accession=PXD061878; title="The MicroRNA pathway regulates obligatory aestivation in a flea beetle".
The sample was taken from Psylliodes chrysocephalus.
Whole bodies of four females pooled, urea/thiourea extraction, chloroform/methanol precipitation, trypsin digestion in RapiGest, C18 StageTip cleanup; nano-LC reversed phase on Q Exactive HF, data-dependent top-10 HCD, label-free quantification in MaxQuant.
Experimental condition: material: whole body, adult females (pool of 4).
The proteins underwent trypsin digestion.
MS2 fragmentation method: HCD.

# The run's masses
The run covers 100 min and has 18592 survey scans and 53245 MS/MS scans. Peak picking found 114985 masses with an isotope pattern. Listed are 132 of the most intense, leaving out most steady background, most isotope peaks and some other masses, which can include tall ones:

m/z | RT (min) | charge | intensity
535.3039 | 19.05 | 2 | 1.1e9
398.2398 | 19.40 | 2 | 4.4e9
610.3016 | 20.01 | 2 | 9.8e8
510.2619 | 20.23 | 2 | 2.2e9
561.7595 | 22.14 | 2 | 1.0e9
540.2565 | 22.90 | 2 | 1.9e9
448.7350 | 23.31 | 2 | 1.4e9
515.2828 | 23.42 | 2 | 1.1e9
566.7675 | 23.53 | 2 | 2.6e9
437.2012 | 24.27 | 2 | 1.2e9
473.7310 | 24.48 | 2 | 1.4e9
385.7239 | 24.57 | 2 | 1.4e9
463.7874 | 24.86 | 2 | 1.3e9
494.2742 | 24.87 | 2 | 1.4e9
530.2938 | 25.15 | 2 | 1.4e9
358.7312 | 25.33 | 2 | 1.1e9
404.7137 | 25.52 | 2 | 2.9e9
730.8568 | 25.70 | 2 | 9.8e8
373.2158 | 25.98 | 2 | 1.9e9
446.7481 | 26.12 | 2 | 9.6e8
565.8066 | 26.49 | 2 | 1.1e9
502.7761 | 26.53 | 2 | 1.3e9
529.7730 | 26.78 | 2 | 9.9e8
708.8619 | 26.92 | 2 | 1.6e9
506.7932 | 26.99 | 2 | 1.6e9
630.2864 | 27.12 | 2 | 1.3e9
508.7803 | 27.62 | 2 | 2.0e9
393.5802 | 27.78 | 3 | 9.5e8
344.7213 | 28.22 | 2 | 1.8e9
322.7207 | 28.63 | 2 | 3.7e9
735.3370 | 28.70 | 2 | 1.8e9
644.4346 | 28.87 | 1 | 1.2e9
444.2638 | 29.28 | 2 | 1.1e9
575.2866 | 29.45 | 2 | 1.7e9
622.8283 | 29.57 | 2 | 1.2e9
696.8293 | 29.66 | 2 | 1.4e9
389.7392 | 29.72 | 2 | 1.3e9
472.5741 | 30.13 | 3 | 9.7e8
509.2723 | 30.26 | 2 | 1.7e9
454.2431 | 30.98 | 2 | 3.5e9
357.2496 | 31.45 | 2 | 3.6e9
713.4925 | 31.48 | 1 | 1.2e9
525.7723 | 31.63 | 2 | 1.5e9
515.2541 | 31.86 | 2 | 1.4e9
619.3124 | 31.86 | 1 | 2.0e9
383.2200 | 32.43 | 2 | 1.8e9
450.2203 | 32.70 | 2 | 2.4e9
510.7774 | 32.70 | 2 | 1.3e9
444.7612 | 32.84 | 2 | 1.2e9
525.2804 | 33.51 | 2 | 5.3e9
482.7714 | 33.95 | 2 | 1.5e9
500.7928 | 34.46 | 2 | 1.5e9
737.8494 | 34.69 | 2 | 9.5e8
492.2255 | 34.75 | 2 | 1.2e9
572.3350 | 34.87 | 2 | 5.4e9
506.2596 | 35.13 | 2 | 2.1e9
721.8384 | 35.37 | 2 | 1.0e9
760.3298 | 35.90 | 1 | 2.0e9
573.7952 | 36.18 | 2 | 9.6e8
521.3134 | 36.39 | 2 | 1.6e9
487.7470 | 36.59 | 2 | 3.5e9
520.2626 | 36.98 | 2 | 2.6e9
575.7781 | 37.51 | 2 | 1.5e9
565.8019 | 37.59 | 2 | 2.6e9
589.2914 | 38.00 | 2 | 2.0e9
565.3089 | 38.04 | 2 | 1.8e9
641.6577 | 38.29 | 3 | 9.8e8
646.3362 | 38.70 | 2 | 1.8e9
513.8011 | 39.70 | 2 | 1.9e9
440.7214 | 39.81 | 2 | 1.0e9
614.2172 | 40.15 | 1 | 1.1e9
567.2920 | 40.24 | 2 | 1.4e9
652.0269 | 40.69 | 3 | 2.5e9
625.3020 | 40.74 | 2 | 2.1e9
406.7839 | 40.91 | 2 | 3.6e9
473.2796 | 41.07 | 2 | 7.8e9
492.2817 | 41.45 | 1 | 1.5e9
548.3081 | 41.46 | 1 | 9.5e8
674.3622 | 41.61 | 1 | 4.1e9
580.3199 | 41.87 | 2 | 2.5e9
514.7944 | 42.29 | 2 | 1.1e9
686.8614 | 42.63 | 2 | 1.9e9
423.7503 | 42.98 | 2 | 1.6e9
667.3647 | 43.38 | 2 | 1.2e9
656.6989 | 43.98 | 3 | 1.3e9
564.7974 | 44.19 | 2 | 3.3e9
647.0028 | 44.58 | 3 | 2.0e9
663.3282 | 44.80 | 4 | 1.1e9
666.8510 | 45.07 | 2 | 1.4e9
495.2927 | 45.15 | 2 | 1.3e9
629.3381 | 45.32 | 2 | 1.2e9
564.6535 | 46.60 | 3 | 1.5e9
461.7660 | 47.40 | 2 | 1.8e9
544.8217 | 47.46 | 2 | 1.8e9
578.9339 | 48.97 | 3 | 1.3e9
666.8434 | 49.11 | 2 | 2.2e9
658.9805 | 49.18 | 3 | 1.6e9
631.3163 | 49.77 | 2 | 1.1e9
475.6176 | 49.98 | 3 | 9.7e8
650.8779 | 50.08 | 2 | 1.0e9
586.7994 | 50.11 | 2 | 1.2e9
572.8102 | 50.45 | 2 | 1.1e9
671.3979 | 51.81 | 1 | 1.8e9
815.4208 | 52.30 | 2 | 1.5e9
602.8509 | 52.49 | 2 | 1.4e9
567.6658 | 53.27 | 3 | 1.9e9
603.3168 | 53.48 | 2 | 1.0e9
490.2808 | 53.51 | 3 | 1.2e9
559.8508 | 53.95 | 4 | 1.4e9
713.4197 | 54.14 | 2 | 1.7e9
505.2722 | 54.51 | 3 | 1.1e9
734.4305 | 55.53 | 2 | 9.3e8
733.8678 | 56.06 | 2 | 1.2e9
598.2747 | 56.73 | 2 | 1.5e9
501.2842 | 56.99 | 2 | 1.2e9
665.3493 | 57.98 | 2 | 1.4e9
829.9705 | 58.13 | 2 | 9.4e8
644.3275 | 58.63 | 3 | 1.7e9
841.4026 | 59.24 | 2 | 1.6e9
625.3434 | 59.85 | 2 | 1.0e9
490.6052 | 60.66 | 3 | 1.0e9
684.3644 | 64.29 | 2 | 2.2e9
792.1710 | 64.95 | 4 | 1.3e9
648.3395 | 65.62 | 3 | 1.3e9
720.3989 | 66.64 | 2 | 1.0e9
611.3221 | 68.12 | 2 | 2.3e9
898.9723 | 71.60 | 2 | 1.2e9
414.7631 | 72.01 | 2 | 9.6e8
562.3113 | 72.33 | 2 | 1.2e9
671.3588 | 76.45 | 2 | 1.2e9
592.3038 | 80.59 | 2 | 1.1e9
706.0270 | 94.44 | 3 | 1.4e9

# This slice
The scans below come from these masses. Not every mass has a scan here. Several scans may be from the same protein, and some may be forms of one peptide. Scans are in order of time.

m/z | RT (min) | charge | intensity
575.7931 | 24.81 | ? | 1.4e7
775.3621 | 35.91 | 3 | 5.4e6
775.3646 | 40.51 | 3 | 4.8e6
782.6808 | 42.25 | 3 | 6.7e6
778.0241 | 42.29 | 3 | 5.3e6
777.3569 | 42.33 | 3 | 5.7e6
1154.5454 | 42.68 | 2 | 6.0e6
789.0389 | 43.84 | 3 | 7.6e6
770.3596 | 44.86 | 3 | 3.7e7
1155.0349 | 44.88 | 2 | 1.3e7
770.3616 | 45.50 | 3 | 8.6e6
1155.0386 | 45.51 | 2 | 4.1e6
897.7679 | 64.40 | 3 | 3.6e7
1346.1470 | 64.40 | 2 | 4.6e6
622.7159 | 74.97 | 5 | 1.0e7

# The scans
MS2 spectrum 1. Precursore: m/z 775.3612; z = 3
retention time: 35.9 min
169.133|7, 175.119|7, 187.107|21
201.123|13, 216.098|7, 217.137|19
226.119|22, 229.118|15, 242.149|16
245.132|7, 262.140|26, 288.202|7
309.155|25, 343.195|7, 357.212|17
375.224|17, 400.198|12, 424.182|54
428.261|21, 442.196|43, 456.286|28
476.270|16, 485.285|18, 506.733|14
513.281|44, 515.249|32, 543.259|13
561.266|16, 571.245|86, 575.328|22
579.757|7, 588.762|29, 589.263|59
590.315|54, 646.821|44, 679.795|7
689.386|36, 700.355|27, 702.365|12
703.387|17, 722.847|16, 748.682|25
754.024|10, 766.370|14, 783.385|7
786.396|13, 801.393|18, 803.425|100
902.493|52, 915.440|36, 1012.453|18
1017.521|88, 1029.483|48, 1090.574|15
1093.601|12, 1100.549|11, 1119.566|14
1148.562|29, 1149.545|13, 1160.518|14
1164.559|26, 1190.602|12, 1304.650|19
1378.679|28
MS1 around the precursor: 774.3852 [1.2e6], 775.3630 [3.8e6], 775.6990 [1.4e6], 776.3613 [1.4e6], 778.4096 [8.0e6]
Sequence: KVEVDETNNM[Oxidation]MDVNVNTLDK [50%]; or KVEVDETNNMM[Oxidation]DVNVNTLDK [45%]
From: Uncharacterized protein (PSYICH_LOCUS1754, A0A9P0CJC7)
Peak annotations, taking the likeliest candidate:
- 201.12: int VE-28
- 216.10: int TN
- 229.12: int VE
- 262.14: y2
- 357.21: b3
- 375.22: y3
- 456.29: b4
- 476.27: y4
- 506.73: b9-17^2
- 515.25: b9^2
- 579.76: b10-18^2
- 588.76: b10^2
- 590.32: y5
- 689.39: y6
- 700.36: b6
- 783.39: b7-18
- 786.40: y7-17
- 801.39: b7
- 803.43: y7
- 902.49: y8
- 915.44: b8
- 1012.45: b9-17
- 1017.52: y9
- 1029.48: b9
- 1148.56: y10

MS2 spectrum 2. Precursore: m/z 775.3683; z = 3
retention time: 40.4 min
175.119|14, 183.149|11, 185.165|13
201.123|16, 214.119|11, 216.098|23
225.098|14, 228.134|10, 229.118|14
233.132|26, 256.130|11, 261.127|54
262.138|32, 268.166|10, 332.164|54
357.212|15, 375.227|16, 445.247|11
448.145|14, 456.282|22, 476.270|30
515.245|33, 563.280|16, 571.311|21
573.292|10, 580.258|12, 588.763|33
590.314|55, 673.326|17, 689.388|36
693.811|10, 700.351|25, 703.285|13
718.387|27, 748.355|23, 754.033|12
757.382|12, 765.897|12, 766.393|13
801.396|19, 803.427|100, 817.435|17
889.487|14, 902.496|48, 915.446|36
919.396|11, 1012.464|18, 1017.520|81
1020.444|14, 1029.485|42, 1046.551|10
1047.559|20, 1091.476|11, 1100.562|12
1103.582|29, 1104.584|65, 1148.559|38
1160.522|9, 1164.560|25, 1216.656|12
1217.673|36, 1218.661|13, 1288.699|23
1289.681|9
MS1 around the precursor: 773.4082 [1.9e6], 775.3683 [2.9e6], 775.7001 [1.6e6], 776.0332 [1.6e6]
Sequence: KVEVDETNNM[Oxidation]MDVNVNTLDK [60%]; or KVEVDETNNMM[Oxidation]DVNVNTLDK [30%]
From: Uncharacterized protein (PSYICH_LOCUS1754, A0A9P0CJC7)
Peak annotations, taking the likeliest candidate:
- 201.12: int VE-28
- 214.12: int VN
- 216.10: int TN
- 229.12: int VE
- 262.14: y2
- 357.21: b3
- 375.23: y3
- 456.28: b4
- 476.27: y4
- 515.25: b9^2
- 571.31: b5
- 573.29: y5-17
- 580.26: b10-17^2
- 588.76: b10^2
- 590.31: y5
- 689.39: y6
- 700.35: b6
- 703.29: b12-17^2
- 754.03: prec-64^3
- 801.40: b7
- 803.43: y7
- 902.50: y8
- 915.45: b8
- 1012.46: b9-17
- 1017.52: y9
- 1029.49: b9
- 1148.56: y10

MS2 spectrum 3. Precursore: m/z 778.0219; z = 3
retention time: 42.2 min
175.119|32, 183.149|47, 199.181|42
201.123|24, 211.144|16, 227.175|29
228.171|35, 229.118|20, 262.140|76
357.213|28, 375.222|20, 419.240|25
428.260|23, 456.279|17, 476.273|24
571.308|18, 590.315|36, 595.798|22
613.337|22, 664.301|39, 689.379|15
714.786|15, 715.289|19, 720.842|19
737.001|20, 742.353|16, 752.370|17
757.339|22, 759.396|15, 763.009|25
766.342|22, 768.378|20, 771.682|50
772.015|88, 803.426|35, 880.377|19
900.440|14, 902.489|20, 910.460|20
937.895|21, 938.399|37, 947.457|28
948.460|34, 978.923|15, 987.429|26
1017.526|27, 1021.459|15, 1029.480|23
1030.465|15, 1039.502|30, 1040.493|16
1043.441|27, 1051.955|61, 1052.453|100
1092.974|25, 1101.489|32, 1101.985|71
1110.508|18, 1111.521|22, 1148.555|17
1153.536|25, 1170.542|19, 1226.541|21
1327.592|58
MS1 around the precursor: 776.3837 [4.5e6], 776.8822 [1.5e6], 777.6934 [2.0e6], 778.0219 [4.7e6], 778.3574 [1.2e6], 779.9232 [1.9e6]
Sequence: no peptide assigned

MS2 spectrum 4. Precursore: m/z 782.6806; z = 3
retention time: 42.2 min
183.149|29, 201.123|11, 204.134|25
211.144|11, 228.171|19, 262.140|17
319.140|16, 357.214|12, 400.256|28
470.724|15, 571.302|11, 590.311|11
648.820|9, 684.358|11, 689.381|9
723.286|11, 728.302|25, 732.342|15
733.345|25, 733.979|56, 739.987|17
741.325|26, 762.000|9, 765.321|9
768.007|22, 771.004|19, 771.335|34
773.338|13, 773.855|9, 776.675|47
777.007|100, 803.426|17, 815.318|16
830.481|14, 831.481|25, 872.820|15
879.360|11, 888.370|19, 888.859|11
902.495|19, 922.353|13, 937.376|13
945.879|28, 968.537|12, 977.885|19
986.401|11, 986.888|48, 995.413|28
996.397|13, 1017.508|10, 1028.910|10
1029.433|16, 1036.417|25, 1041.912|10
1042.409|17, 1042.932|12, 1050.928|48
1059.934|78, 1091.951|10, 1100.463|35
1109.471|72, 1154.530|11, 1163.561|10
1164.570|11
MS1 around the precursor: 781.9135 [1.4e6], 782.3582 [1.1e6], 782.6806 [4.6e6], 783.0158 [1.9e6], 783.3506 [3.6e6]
Sequence: KVEVDETNNMMDVNVNTLDK + a calcium ion in place of two protons (+37.947 Da) (site open) [90%]
From: Uncharacterized protein (PSYICH_LOCUS1754, A0A9P0CJC7)
Peak annotations:
- 211.14: b2-17
- 228.17: b2
- 262.14: y2
- 357.21: b3
- 571.30: b5
- 590.31: y5
- 689.38: y6
- 776.68: prec-18^3
- 777.01: prec-17^3
- 803.43: y7
- 879.36: y15-18^2
- 888.37: y15^2
- 902.50: y8
- 937.38: y16-17^2
- 945.88: y16^2
- 977.89: b17-17^2
- 986.40: b17^2
- 995.41: y17^2
- 1050.93: y18-18^2
- 1059.93: y18^2
- 1091.95: b19-17^2
- 1100.46: b19^2
- 1109.47: y19^2

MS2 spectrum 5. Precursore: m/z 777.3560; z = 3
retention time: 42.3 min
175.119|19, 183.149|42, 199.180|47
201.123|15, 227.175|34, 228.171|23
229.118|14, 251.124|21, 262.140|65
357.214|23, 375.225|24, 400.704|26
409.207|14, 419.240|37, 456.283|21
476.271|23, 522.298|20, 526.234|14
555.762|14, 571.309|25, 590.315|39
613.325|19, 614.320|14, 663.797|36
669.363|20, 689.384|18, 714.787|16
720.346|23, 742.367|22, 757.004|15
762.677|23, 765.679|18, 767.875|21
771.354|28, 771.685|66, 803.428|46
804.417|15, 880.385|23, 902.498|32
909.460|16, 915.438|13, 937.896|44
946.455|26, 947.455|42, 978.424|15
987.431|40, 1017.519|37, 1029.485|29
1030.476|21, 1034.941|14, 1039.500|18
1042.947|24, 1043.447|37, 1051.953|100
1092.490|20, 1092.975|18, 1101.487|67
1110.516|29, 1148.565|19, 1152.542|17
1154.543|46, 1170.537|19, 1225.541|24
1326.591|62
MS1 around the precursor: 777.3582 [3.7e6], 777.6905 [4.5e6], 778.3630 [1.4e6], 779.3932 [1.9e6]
Against scan 4, the neutral mass is about 15.97 Da lighter. Shared peaks include scan 4's b2, b3, b5, y2, y5, y6, y7 and y8. Moved by the same mass, divided by the ion's charge: scan 4's b17^2 to 978.42, b19^2 to 1092.49, y15^2 to 880.39, y16^2 to 937.90, y17^2 to 987.43.
Sequence: KVEVDETNNMMDVNVNTLDK, carrying a sodium ion in place of a proton (+21.982 Da) at an undetermined site [90%]
From: Uncharacterized protein (PSYICH_LOCUS1754, A0A9P0CJC7)
Peak annotations:
- 201.12: int VE-28
- 228.17: b2
- 229.12: int VE
- 262.14: y2
- 357.21: b3
- 375.23: y3
- 456.28: b4
- 476.27: y4
- 571.31: b5
- 590.32: y5
- 689.38: y6
- 714.79: b12^2
- 771.35: prec-18^3
- 771.69: prec-17^3
- 803.43: y7
- 880.39: y15^2
- 902.50: y8
- 915.44: b8
- 937.90: y16^2
- 978.42: b17^2
- 987.43: y17^2
- 1029.49: b9
- 1039.50: y9
- 1042.95: y18-18^2
- 1043.45: y18-17^2
- 1051.95: y18^2
- 1092.49: b19^2
- 1092.98: y19-17^2
- 1101.49: y19^2
- 1152.54: y10-18
- 1170.54: y10

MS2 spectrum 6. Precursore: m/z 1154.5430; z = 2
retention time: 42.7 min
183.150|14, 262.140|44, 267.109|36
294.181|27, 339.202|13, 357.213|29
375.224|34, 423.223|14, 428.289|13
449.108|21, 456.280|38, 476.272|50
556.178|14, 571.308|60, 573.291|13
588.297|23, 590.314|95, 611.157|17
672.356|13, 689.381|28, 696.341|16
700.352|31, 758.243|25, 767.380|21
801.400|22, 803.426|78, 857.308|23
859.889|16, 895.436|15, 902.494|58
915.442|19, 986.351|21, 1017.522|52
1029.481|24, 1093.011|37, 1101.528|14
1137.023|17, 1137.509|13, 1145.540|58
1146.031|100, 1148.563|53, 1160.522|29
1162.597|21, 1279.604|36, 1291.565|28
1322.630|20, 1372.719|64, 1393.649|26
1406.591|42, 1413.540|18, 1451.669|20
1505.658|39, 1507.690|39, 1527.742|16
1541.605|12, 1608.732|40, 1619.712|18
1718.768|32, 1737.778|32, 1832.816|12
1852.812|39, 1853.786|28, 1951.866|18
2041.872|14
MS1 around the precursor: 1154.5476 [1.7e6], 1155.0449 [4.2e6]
Compared with scan 5, this peptide measures about 21.97 Da lighter. The peaks in common include scan 5's b9, y2, y3, y4, y5, y6, y7 and y8. Moved by the same mass: that scan's y9 to 1017.52, y10 to 1148.56.
Sequence: KVEVDETNNMMDVNVNTLDK [99%]
From: Uncharacterized protein (PSYICH_LOCUS1754, A0A9P0CJC7)
Peak annotations:
- 262.14: y2
- 339.20: b3-18
- 357.21: b3
- 375.22: y3
- 428.29: a4
- 456.28: b4
- 476.27: y4
- 571.31: b5
- 573.29: y5-17
- 590.31: y5
- 672.36: y6-17
- 689.38: y6
- 700.35: b6
- 801.40: b7
- 803.43: y7
- 859.89: b15^2
- 902.49: y8
- 915.44: b8
- 1017.52: y9
- 1029.48: b9
- 1145.54: prec-18^2
- 1146.03: prec-17^2
- 1148.56: y10
- 1160.52: b10
- 1279.60: y11
- 1291.57: b11
- 1393.65: y12
- 1406.59: b12
- 1505.66: b13
- 1507.69: y13
- 1608.73: y14
- 1619.71: b14
- 1718.77: b15
- 1737.78: y15
- 1832.82: b16
- 1852.81: y16
- 1951.87: y17

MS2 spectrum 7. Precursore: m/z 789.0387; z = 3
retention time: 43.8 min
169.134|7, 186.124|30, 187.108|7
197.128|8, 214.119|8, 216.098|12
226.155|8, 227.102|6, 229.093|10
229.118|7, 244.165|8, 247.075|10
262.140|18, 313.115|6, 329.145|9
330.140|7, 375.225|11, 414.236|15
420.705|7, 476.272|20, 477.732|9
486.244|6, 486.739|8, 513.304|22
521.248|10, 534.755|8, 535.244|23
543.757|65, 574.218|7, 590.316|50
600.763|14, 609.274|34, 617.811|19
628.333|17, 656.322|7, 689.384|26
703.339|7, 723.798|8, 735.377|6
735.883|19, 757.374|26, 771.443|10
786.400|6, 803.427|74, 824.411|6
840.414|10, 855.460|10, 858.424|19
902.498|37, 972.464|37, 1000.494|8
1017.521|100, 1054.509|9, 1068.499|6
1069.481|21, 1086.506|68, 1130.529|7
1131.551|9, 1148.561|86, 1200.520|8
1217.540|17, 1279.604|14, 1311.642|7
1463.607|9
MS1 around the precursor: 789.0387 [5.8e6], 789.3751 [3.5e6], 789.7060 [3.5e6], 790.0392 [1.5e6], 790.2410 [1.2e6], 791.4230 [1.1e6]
Against scan 6, the neutral mass is about 57.02 Da heavier. Recurring here: that scan's y4, y5, y6, y7, y8, y9, y10 and y11. Moved by the same mass: scan 6's b3 to 414.24, b4 to 513.30, b5 to 628.33, b6 to 757.37, b7 to 858.42.
Sequence: [Carbamidomethyl]-KVEVDETNNMMDVNVNTLDK [65%]; or K[Carbamidomethyl]VEVDETNNMMDVNVNTLDK [25%]
From: Uncharacterized protein (PSYICH_LOCUS1754, A0A9P0CJC7)
Peak annotations, taking the likeliest candidate:
- 186.12: b1
- 214.12: int VN
- 216.10: int TN
- 229.09: int NN
- 229.12: int VE
- 247.08: int MD
- 262.14: y2
- 329.15: int DVN
- 330.14: int TNN
- 375.23: y3
- 414.24: b3
- 420.71: b7-18^2
- 476.27: y4
- 477.73: b8-18^2
- 486.74: b8^2
- 513.30: b4
- 534.76: b9-18^2
- 535.24: b9-17^2
- 543.76: b9^2
- 590.32: y5
- 600.76: b10-17^2
- 609.27: b10^2
- 628.33: b5
- 689.38: y6
- 723.80: b12-17^2
- 757.37: b6
- 786.40: y7-17
- 803.43: y7
- 840.41: b7-18
- 858.42: b7
- 902.50: y8
- 972.46: b8
- 1000.49: y9-17
- 1017.52: y9
- 1068.50: b9-18
- 1069.48: b9-17
- 1086.51: b9
- 1148.56: y10
- 1200.52: b10-17
- 1217.54: b10
- 1279.60: y11
- 1463.61: b12

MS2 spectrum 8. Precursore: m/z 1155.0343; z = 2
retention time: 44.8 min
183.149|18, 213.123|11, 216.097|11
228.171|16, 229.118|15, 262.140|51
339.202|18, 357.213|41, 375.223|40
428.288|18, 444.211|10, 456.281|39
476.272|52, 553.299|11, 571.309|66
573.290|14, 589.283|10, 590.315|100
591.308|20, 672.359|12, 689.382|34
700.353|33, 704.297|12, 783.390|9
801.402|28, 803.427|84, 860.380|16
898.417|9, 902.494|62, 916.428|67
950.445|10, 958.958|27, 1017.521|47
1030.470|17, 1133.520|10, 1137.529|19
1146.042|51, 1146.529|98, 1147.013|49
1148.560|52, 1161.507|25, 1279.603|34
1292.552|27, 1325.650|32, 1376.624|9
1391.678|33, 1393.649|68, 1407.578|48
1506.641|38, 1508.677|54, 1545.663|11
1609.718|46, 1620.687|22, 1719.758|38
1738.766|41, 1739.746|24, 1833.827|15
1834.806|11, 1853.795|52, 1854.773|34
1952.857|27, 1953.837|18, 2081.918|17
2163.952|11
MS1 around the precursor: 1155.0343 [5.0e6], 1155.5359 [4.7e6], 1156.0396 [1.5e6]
Relative to scan 6, the neutral mass is about 0.98 Da heavier. Recurring here: that scan's y5, y6, y7, y8, y9, y10, y11 and y12. Moved by the same mass: scan 6's b8 to 916.43, b9 to 1030.47, b10 to 1161.51, b11 to 1292.55, b12 to 1407.58.
Sequence: KVEVDETN[Deamidated]NMMDVNVNTLDK [99%]
From: Uncharacterized protein (PSYICH_LOCUS1754, A0A9P0CJC7)
Peak annotations:
- 216.10: int NT
- 228.17: b2
- 229.12: int VE
- 262.14: y2
- 339.20: b3-18
- 357.21: b3
- 375.22: y3
- 428.29: a4
- 444.21: int NTLD
- 456.28: b4
- 476.27: y4
- 553.30: b5-18
- 571.31: b5
- 573.29: y5-17
- 590.32: y5
- 672.36: y6-17
- 689.38: y6
- 700.35: b6
- 704.30: b12^2
- 783.39: b7-18
- 801.40: b7
- 803.43: y7
- 860.38: b15^2
- 898.42: b8-18
- 902.49: y8
- 916.43: b8
- 1017.52: y9
- 1030.47: b9
- 1133.52: a10
- 1146.04: prec-18^2
- 1146.53: prec-17^2
- 1148.56: y10
- 1161.51: b10
- 1279.60: y11
- 1292.55: b11
- 1376.62: y12-17
- 1393.65: y12
- 1407.58: b12
- 1506.64: b13
- 1508.68: y13
- 1609.72: y14
- 1620.69: b14
- 1719.76: b15
- 1738.77: y15
- 1853.80: y16
- 1952.86: y17
- 2081.92: y18
- 2163.95: y19-17

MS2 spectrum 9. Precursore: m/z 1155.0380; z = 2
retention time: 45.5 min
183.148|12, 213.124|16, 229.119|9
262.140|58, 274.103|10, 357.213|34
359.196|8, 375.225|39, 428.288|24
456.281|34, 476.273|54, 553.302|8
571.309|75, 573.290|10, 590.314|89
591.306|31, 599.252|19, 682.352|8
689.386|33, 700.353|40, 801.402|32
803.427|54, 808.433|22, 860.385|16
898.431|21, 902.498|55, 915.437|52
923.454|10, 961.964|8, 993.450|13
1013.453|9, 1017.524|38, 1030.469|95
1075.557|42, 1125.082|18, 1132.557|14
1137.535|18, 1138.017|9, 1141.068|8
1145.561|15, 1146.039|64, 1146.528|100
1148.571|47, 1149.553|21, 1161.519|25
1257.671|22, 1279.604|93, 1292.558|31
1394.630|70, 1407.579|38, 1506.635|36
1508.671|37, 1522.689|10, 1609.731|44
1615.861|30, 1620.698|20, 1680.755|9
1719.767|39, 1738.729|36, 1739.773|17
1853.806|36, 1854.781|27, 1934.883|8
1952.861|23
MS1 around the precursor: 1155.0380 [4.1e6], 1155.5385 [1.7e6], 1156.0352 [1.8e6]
Same precursor as scan 8. A modification may sit on another residue here, which would move the fragments between the two sites. Recurring here: that scan's y8, y9, y10, y11, y13, y14, y16 and y17.
Sequence: KVEVDETNN[Deamidated]MMDVNVNTLDK [98%]
From: Uncharacterized protein (PSYICH_LOCUS1754, A0A9P0CJC7)
Peak annotations:
- 229.12: int VE
- 262.14: y2
- 357.21: b3
- 375.23: y3
- 428.29: a4
- 456.28: b4
- 476.27: y4
- 553.30: b5-18
- 571.31: b5
- 573.29: y5-17
- 590.31: y5
- 682.35: b6-18
- 689.39: y6
- 700.35: b6
- 801.40: b7
- 803.43: y7
- 860.39: b15^2
- 902.50: y8
- 915.44: b8
- 1013.45: b9-17
- 1017.52: y9
- 1030.47: b9
- 1146.04: prec-18^2
- 1146.53: prec-17^2
- 1148.57: y10
- 1161.52: b10
- 1279.60: y11
- 1292.56: b11
- 1394.63: y12
- 1407.58: b12
- 1506.64: b13
- 1508.67: y13
- 1609.73: y14
- 1620.70: b14
- 1719.77: b15
- 1853.81: y16
- 1952.86: y17

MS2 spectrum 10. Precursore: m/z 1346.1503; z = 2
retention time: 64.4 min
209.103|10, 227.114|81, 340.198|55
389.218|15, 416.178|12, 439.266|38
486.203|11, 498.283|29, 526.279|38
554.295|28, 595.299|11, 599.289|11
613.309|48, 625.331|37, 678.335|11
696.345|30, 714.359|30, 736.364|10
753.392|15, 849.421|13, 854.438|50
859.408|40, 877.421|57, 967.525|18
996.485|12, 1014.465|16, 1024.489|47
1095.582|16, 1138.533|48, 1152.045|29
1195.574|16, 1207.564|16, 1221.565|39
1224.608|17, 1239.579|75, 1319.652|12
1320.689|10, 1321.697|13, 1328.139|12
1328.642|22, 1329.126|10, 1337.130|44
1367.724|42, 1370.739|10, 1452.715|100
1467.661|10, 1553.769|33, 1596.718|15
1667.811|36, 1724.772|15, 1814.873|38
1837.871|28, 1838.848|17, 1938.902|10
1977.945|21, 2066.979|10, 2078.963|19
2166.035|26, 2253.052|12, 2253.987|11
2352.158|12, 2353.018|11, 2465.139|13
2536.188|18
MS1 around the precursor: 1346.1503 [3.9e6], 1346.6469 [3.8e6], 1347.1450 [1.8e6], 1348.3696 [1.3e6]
Sequence: LFQHSTYFNTPMEQITQADVLAH [99%]
From: Uncharacterized protein (PSYICH_LOCUS1754, A0A9P0CJC7)
Peak annotations:
- 209.10: y2-18
- 227.11: y2
- 340.20: y3
- 389.22: b3
- 416.18: int TQAD
- 439.27: y4
- 486.20: int PMEQ
- 498.28: a4
- 526.28: b4
- 554.30: y5
- 595.30: b5-18
- 599.29: int PMEQI
- 613.31: b5
- 625.33: y6
- 678.34: y12^2
- 696.35: b6-18
- 714.36: b6
- 736.36: y7-17
- 753.39: y7
- 849.42: a7
- 854.44: y8
- 859.41: b7-18
- 877.42: b7
- 967.53: y9
- 1024.49: b8
- 1095.58: y10
- 1138.53: b9
- 1152.05: y20^2
- 1207.56: y21-17^2
- 1221.57: b10-18
- 1224.61: y11
- 1239.58: b10
- 1337.13: prec-18^2
- 1452.72: y13
- 1467.66: b12
- 1553.77: y14
- 1596.72: b13
- 1667.81: y15
- 1724.77: b14
- 1814.87: y16
- 1837.87: b15
- 1938.90: b16
- 1977.95: y17
- 2066.98: b17
- 2078.96: y18
- 2166.04: y19
- 2253.05: b19

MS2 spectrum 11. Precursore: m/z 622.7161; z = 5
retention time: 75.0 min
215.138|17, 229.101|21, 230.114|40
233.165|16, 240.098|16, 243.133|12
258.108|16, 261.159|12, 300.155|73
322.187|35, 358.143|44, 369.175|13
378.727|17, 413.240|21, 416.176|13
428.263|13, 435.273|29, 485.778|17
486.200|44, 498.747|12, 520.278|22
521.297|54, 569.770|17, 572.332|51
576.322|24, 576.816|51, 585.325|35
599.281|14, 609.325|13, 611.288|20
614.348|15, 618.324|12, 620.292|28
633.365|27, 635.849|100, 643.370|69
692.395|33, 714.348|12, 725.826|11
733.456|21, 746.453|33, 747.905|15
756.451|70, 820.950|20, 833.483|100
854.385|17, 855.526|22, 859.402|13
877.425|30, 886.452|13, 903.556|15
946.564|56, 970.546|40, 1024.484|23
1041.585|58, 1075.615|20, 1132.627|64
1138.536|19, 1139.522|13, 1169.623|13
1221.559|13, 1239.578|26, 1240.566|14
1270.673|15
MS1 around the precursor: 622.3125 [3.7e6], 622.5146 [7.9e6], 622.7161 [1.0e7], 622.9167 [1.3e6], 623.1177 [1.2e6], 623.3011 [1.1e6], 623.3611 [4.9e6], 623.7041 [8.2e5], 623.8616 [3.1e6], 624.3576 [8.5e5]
Sequence: LFQHSTYFNTPMEQITQADVLAHLFR isolated at M+2 [99%]
From: Uncharacterized protein (PSYICH_LOCUS1754, A0A9P0CJC7)
Peak annotations:
- 215.14: int IT
- 229.10: int PM
- 230.11: int TQ
- 233.17: a2
- 240.10: int EQ-18
- 258.11: int EQ
- 261.16: b2
- 322.19: y2
- 358.14: int PME
- 378.73: y6^2
- 416.18: int TQAD
- 428.26: y7^2
- 435.27: y3
- 485.78: y8^2
- 486.20: int PMEQ
- 521.30: y9^2
- 569.77: b9^2
- 572.33: y4
- 576.32: y10-18^2
- 576.82: y10-17^2
- 585.33: y10^2
- 611.29: b10-18^2
- 620.29: b10^2
- 635.85: y11^2
- 643.37: y5
- 692.40: y12^2
- 714.35: b6
- 725.83: b12-17^2
- 747.91: y13-17^2
- 756.45: y6
- 820.95: y14^2
- 854.39: b14-17^2
- 855.53: y7
- 859.40: b7-18
- 877.43: b7
- 886.45: y15^2
- 970.55: y8
- 1024.48: b8
- 1041.59: y9
- 1138.54: b9
- 1169.62: y10
- 1221.56: b10-18
- 1239.58: b10
- 1270.67: y11

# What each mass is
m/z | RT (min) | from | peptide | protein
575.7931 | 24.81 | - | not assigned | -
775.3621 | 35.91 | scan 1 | KVEVDETNNM[Oxidation]MDVNVNTLDK (site uncertain) | Uncharacterized protein (A0A9P0CJC7)
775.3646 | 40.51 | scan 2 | KVEVDETNNM[Oxidation]MDVNVNTLDK (site uncertain) | Uncharacterized protein (A0A9P0CJC7)
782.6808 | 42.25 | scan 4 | KVEVDETNNMMDVNVNTLDK, carrying a calcium ion in place of two protons (+37.947 Da) at an undetermined site | Uncharacterized protein (A0A9P0CJC7)
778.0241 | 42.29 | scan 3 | not assigned | -
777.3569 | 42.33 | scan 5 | KVEVDETNNMMDVNVNTLDK and a sodium ion in place of a proton (+21.982 Da), position not fixed by the fragments | Uncharacterized protein (A0A9P0CJC7)
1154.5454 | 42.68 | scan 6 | KVEVDETNNMMDVNVNTLDK | Uncharacterized protein (A0A9P0CJC7)
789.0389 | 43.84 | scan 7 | [Carbamidomethyl]-KVEVDETNNMMDVNVNTLDK (site uncertain) | Uncharacterized protein (A0A9P0CJC7)
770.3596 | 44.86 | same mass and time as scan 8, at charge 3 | KVEVDETN[Deamidated]NMMDVNVNTLDK | Uncharacterized protein (A0A9P0CJC7)
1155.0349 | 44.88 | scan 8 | KVEVDETN[Deamidated]NMMDVNVNTLDK | Uncharacterized protein (A0A9P0CJC7)
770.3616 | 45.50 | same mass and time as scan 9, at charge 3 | KVEVDETNN[Deamidated]MMDVNVNTLDK | Uncharacterized protein (A0A9P0CJC7)
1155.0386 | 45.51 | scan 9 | KVEVDETNN[Deamidated]MMDVNVNTLDK | Uncharacterized protein (A0A9P0CJC7)
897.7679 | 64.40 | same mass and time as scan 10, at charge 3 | LFQHSTYFNTPMEQITQADVLAH | Uncharacterized protein (A0A9P0CJC7)
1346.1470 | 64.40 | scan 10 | LFQHSTYFNTPMEQITQADVLAH | Uncharacterized protein (A0A9P0CJC7)
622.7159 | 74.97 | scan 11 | LFQHSTYFNTPMEQITQADVLAHLFR isolated at M+2 | Uncharacterized protein (A0A9P0CJC7)

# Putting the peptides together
- Scans 1, 2, 4, 5, 6, 7, 8, 9, 10 and 11: 3 peptides of Uncharacterized protein (PSYICH_LOCUS1754, A0A9P0CJC7). These scans cover residues 67-86 and 89-114 of its 466 residues.